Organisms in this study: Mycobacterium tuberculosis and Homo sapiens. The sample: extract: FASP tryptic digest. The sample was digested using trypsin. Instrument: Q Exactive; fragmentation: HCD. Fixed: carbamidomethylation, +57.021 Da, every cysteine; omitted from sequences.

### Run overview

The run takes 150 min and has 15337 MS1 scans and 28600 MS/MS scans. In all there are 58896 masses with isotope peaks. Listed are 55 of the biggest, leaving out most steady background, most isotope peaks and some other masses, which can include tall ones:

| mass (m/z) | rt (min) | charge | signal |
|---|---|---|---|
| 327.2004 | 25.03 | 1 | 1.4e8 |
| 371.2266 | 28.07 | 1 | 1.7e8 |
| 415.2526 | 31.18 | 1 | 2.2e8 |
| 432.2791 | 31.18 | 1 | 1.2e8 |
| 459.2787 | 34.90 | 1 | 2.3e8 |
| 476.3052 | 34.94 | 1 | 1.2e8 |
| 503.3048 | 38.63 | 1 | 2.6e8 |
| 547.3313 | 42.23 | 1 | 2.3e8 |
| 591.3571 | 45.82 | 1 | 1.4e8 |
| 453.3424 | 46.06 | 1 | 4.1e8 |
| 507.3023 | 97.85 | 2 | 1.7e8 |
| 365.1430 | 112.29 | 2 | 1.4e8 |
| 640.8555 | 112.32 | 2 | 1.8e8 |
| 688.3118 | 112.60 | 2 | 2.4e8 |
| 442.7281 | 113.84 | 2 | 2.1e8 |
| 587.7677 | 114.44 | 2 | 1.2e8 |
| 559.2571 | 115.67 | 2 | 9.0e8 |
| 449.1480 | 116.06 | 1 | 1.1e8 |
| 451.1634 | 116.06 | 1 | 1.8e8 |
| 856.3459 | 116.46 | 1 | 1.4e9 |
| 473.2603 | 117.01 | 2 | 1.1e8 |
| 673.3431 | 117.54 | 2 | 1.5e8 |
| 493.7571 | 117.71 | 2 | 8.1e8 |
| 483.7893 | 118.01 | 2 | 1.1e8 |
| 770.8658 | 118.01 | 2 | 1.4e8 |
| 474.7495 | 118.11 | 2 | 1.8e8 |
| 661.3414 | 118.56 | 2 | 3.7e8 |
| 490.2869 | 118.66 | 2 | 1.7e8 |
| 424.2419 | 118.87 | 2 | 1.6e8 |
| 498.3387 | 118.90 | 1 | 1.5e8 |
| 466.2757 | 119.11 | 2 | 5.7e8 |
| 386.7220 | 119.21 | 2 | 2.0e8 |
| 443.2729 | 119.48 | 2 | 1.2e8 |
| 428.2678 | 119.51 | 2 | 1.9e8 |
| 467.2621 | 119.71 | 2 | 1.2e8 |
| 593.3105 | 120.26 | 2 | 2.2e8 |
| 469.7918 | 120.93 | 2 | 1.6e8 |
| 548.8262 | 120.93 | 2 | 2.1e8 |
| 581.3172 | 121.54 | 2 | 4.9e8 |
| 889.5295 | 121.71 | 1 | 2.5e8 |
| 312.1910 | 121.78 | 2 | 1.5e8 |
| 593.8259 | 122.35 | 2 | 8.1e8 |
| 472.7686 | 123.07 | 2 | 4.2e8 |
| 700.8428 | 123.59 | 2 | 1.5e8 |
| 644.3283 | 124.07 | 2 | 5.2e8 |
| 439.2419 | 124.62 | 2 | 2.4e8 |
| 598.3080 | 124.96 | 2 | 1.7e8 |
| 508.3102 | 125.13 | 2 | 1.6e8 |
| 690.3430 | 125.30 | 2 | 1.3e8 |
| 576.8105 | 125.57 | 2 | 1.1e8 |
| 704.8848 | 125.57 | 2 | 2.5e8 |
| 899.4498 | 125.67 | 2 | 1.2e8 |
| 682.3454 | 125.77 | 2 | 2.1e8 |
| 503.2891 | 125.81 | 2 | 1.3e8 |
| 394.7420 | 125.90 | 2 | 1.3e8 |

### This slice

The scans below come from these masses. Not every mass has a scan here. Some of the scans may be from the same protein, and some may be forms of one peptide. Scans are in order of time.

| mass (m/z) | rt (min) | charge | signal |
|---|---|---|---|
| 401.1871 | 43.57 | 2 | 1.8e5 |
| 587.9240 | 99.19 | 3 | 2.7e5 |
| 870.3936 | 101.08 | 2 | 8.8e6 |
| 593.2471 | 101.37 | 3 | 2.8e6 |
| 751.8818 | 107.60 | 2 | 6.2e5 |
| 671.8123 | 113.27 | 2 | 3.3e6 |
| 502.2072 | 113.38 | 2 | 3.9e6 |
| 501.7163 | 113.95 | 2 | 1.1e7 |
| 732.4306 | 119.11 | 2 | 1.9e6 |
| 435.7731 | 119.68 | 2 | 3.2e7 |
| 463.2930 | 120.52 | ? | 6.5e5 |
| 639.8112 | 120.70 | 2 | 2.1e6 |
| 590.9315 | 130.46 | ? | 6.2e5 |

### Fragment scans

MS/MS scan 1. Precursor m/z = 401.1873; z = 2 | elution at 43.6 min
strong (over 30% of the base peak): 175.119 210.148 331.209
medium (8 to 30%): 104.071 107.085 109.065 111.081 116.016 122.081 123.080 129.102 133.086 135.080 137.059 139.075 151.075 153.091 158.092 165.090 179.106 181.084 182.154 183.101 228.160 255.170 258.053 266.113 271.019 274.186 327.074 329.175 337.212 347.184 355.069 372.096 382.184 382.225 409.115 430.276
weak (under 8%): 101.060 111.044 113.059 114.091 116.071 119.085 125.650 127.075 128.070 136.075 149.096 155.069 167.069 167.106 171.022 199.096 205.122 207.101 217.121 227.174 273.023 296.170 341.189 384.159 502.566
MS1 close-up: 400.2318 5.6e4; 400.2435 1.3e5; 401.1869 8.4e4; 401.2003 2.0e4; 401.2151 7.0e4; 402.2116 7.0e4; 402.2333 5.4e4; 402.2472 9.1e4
Proposed sequence: CN[Ammonia-loss]NVGVR
Probability: 30%
Close rivals: CNN[Ammonia-loss]VGVR (prob. 20%)
Same sequence; the site is what is uncertain.
Source protein: Alpha-amylase 1A (AMY1A, P0DUB6) (or a close relative), if the peptide is right
Fragment ions (first sequence): 331.209 [y3], 175.119 [y1], 372.096 [b3], 355.069 [b3-NH3], 258.053 [b2], 274.186 [y2], 430.276 [y4], 158.092 [y1-NH3]

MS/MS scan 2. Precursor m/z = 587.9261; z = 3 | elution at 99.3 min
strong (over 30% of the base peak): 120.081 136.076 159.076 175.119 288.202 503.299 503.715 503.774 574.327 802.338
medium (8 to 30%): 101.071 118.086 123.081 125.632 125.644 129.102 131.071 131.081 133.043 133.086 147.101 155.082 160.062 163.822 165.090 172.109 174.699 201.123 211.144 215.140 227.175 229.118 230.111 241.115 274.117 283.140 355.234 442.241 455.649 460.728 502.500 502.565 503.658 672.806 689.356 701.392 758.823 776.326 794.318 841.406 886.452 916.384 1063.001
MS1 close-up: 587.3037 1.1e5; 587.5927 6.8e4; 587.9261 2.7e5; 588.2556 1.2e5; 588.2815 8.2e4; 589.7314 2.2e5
Proposed sequence: TGSGDIENYNDATQVR, carrying a sodium ion in place of a proton (+21.982 Da) at an undetermined site
Probability: 40%
Source protein: Alpha-amylase 1A (AMY1A, P0DUB6) (or a close relative), if the peptide is right
Fragment ions: 136.076 [Y immonium], 175.119 [y1], 802.338 [y14++], 574.327 [y5], 159.076 [b2], 503.299 [y4], 689.356 [y6], 672.806 [y11++], 131.081 [a2], 758.823 [y13++], 101.071 [Q immonium]

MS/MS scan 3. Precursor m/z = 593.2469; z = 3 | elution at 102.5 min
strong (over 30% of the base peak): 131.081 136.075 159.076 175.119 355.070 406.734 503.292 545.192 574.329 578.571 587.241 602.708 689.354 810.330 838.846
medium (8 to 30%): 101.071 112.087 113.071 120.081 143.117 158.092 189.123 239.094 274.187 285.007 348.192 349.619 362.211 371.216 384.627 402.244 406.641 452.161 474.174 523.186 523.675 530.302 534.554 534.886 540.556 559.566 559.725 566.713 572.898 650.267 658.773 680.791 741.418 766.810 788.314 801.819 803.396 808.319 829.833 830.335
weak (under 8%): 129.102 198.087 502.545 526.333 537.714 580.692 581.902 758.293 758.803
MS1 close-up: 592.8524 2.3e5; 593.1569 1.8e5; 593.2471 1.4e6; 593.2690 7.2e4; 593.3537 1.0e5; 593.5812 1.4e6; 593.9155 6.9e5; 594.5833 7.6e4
Proposed sequence: TGSGDIENYNDATQVR + a calcium ion in place of two protons (+37.947 Da) (site open)
Probability: 90%
Source protein: Alpha-amylase 1A (AMY1A, P0DUB6) (or a close relative)
Fragment ions: 574.329 [y5], 175.119 [y1], 159.076 [b2], 136.075 [Y immonium], 131.081 [a2], 689.354 [y6], 503.292 [y4], 838.846 [y15++], 810.330 [y14++], 587.241 [p-H2O+++], 803.396 [y7], 830.335 [y15-NH3++], 559.566 [y15+++], 801.819 [y14-NH3++], 540.556 [y14+++], 680.791 [y11++], 402.244 [y3], 829.833 [y15-H2O++], 766.810 [y13++], 101.071 [Q immonium], 112.087 [R-NH3 immonium], 158.092 [y1-NH3], 274.187 [y2], 758.293 [y13-NH3++]

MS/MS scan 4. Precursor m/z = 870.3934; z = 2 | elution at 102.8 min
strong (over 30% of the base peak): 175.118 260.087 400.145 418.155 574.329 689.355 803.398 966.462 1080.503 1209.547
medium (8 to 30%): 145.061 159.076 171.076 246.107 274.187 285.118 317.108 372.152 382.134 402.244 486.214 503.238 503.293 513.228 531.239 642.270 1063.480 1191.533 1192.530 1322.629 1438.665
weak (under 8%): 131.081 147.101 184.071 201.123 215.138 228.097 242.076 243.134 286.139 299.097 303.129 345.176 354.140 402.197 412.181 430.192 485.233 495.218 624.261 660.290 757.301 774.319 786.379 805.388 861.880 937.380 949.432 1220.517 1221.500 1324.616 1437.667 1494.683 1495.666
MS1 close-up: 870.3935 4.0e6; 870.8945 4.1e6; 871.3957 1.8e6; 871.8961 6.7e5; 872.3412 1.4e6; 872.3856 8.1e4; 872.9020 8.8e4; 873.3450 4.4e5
Against scan 3, the neutral mass is about 37.95 Da lighter. Shared peaks include that scan's b2, y1, y2, y3, y4, y5, y6 and y7.
Proposed sequence: TGSGDIENYNDATQVR
Probability: 99%
Source protein: Alpha-amylase 1A (AMY1A, P0DUB6) (or a close relative)
Fragment ions: 1209.547 [y10], 1080.503 [y9], 803.398 [y7], 966.462 [y8], 574.329 [y5], 400.145 [b5-H2O], 418.155 [b5], 175.118 [y1], 689.355 [y6], 260.087 [int. SGD], 159.076 [b2], 1322.629 [y11], 402.244 [y3], 503.293 [y4], 274.187 [y2], 317.108 [int. GSGD], 1192.530 [y10-NH3], 513.228 [b6-H2O], 1191.533 [y10-H2O], 1063.480 [y9-NH3], 531.239 [b6], 246.107 [b3], 145.061 [int. GS], 642.270 [b7-H2O], 285.118 [b4-H2O], 1438.665 [y12 13C], 243.134 [int. IE], 228.097 [b3-H2O], 1437.667 [y12], 786.379 [y7-NH3], 131.081 [a2], 1494.683 [y13], 757.301 [b8-NH3], 303.129 [b4], 215.138 [int. IE-CO], 861.880 [p-NH3++], 286.139 [int. GDI], 949.432 [y8-NH3], 774.319 [b8], 937.380 [b9], 242.076 [int. SGD-H2O]

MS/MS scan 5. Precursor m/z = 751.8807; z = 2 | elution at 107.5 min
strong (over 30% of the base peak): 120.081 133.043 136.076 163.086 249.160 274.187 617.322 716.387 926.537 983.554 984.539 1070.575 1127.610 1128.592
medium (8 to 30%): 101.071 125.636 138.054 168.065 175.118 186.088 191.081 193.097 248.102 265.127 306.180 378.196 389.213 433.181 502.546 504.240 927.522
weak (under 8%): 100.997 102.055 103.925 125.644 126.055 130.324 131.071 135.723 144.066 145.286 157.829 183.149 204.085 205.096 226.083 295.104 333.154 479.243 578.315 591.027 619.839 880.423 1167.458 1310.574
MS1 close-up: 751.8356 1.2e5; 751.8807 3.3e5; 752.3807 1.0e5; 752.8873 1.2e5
Proposed sequence: [Carbamyl]-FGQGSGPIVLDDVR
Probability: 85%
Source protein: Scavenger receptor cysteine-rich domain-containing protein DMBT1 (DMBT1, Q9UGM3)
Fragment ions: 274.187 [y2], 617.322 [y5], 1127.610 [y11], 120.081 [F immonium], 926.537 [y8], 1070.575 [y10], 716.387 [y6], 983.554 [y9], 163.086 [a1], 191.081 [b1], 101.071 [Q immonium], 175.118 [y1], 389.213 [y3], 186.088 [int. GQ], 248.102 [b2], 504.240 [y4], 433.181 [b4]

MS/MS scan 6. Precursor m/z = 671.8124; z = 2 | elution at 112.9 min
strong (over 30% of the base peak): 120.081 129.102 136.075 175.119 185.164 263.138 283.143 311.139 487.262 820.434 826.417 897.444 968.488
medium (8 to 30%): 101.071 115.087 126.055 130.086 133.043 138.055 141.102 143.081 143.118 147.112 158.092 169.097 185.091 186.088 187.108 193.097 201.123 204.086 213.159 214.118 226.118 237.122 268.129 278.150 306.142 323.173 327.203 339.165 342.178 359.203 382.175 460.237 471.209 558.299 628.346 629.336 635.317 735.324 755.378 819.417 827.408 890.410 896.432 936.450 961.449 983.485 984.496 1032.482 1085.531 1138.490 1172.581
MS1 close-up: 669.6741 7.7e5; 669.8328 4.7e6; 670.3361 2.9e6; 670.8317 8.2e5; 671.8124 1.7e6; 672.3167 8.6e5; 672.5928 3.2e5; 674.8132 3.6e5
Proposed sequence: FYAAAM[Oxidation]NAGAPSR
Probability: 99%
Source protein: Folate receptor gamma (FOLR3, P41439)
Fragment ions: 136.075 [Y immonium], 120.081 [F immonium], 283.143 [a2], 175.119 [y1], 311.139 [b2], 968.488 [y11-CH4SO], 487.262 [y5], 826.417 [y9-CH4SO], 359.203 [y3], 382.175 [b3], 755.378 [y8-CH4SO], 1032.482 [y11], 961.449 [y10], 558.299 [y6], 306.142 [int. YAA], 158.092 [y1-NH3], 342.178 [y3-NH3], 890.410 [y9], 226.118 [int. GAP], 214.118 [int. AAA]

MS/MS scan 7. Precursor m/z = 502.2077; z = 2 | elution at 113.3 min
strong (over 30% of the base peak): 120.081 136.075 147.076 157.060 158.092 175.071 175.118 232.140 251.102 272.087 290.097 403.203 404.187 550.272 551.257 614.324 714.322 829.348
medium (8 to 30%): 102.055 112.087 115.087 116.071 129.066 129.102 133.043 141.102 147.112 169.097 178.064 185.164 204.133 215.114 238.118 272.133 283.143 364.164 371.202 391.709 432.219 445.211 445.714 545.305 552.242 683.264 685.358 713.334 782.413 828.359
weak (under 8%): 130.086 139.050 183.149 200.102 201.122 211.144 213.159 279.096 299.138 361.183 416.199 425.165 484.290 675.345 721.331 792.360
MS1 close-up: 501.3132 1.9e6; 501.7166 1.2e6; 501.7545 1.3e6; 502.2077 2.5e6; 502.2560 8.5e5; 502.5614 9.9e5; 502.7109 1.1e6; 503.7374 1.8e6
Proposed sequence: SSDYFGN[Deamidated]GR
Probability: 98%
Source protein: Alpha-amylase 1A (AMY1A, P0DUB6) (or a close relative)
Fragment ions: 232.140 [y2], 136.075 [Y immonium], 551.257 [y5], 272.087 [b3-H2O], 147.076 [a2], 175.118 [y1], 714.322 [y6], 404.187 [y4], 157.060 [b2-H2O], 829.348 [y7], 290.097 [b3], 251.102 [int. DY-CO], 120.081 [F immonium], 175.071 [b2], 158.092 [y1-NH3], 215.114 [y2-NH3], 112.087 [R-NH3 immonium], 279.096 [int. DY]

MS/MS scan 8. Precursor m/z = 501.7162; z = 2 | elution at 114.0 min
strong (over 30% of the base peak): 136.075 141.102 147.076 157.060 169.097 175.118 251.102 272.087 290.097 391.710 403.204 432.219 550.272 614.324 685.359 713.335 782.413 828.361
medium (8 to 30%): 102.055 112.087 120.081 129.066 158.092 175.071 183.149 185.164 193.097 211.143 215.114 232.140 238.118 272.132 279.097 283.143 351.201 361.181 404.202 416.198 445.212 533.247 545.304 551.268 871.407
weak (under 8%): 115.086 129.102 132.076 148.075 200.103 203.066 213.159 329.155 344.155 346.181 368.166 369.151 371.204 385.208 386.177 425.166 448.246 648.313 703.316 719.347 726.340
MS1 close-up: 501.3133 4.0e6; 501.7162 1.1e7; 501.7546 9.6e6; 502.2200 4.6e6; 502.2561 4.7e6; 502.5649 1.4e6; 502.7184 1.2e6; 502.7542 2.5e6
Against scan 7, the neutral mass is about 0.98 Da lighter. Shared peaks include that scan's b2, b3, y1 and y2. Shifted by that mass: scan 7's y4 to 403.204, y5 to 550.272, y6 to 713.335, y7 to 828.361.
Proposed sequence: SSDYFGNGR
Probability: 99%
Source protein: Alpha-amylase 1A (AMY1A, P0DUB6) (or a close relative)
Fragment ions: 550.272 [y5], 403.204 [y4], 136.075 [Y immonium], 713.335 [y6], 272.087 [b3-H2O], 175.118 [y1], 147.076 [a2], 828.361 [y7], 290.097 [b3], 251.102 [int. DY-CO], 157.060 [b2-H2O], 175.071 [b2], 120.081 [F immonium], 158.092 [y1-NH3], 232.140 [y2], 215.114 [y2-NH3], 112.087 [R-NH3 immonium], 533.247 [y5-NH3], 279.097 [int. DY], 386.177 [y4-NH3], 346.181 [y3], 203.066 [int. SD], 329.155 [y3-NH3]

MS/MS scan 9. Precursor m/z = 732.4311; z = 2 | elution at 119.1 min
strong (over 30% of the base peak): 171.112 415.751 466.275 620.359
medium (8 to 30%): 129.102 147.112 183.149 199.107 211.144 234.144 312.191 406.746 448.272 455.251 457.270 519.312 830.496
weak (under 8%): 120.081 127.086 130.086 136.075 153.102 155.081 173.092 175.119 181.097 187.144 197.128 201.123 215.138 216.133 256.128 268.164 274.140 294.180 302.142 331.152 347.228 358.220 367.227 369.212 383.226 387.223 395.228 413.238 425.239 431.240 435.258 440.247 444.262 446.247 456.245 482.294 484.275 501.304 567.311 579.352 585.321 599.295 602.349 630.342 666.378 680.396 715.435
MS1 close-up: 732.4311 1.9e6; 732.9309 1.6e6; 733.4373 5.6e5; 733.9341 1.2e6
Proposed sequence: none found

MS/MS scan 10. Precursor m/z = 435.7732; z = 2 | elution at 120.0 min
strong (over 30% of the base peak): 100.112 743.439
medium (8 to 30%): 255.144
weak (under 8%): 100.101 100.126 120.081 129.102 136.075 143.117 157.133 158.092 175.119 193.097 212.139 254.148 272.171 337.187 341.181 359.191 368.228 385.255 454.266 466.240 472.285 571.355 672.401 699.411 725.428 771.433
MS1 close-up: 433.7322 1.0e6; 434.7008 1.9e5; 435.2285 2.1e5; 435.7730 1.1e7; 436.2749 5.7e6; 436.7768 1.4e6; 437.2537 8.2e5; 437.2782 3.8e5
Proposed sequence: LVSVSPLR
Probability: 75%
Close rivals: LVSVSLPR (prob. 5%)
The peaks leave doubt about the order of one residue pair.
Source protein: Molybdopterin guanine dinucleotide-containing S/N-oxide reductase (J8J21_12760, A0ABD4Q5W2, Mycobacterium tuberculosis), if the peptide is right
Fragment ions (first sequence): 472.285 [y4], 175.119 [y1], 571.355 [y5], 368.228 [y3-NH3], 385.255 [y3], 158.092 [y1-NH3]

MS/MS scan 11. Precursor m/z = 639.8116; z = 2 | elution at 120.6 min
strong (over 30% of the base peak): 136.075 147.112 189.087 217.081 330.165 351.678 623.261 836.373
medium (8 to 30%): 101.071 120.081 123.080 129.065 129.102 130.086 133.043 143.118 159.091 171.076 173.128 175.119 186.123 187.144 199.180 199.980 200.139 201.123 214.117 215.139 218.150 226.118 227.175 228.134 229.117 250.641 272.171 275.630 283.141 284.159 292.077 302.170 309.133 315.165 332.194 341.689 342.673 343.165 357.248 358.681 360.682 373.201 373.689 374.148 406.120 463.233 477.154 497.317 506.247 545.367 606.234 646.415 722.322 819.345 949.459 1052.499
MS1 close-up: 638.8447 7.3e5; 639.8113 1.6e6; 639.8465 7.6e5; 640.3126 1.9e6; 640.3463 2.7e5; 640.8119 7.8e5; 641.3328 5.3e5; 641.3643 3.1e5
Proposed sequence: TDLLNVCMNAK
Probability: 99%
Source protein: Folate receptor gamma (FOLR3, P41439)
Fragment ions: 217.081 [b2], 330.165 [b3], 623.261 [y5], 836.373 [y7], 147.112 [y1], 189.087 [a2], 129.102 [y1-H2O], 332.194 [y3], 949.459 [y8], 201.123 [y2-NH3], 200.139 [y2-H2O], 463.233 [y4], 406.120 [int. CMN], 130.086 [y1-NH3], 315.165 [y3-NH3], 374.148 [int. NVC], 218.150 [y2], 133.043 [C(cam) immonium], 477.154 [int. CMNA], 819.345 [y7-NH3], 302.170 [a3], 606.234 [y5-NH3]

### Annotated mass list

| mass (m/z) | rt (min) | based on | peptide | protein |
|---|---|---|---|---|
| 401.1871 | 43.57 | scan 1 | CN[Ammonia-loss]NVGVR (only a guess) | AMY1A (or a close relative), if the peptide is right |
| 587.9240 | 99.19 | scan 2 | TGSGDIENYNDATQVR + a sodium ion in place of a proton (+21.982 Da) (site open) (only a guess) | AMY1A (or a close relative), if the peptide is right |
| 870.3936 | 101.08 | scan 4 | TGSGDIENYNDATQVR | AMY1A (or a close relative) |
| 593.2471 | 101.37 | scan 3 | TGSGDIENYNDATQVR and a calcium ion in place of two protons (+37.947 Da), position not fixed by the fragments | AMY1A (or a close relative) |
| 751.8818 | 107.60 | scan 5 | [Carbamyl]-FGQGSGPIVLDDVR | DMBT1 |
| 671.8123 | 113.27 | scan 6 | FYAAAM[Oxidation]NAGAPSR | FOLR3 |
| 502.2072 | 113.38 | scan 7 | SSDYFGN[Deamidated]GR | AMY1A (or a close relative) |
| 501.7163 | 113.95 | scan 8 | SSDYFGNGR | AMY1A (or a close relative) |
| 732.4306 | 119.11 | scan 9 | unlabelled | - |
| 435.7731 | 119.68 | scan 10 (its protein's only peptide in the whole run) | LVSVSPLR (uncertain) | Molybdopterin guanine dinucleotide-containing S/N-oxide reductase (A0ABD4Q5W2), if the peptide is right (rests on one peptide) |
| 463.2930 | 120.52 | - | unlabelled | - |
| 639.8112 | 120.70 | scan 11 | TDLLNVCMNAK | FOLR3 |
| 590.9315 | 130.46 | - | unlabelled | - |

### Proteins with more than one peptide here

- Scans 3, 4, 7 and 8: 2 peptides of Alpha-amylase 1A (AMY1A, P0DUB6). These scans cover residues 158-173 and 259-267 of its 511 residues. Each could also come from a close relative. Scans 1 and 2 may belong here too.
- Scans 6 and 11: 2 peptides of Folate receptor gamma (FOLR3, P41439). These scans cover residues 31-41 and 228-240 of its 245 residues.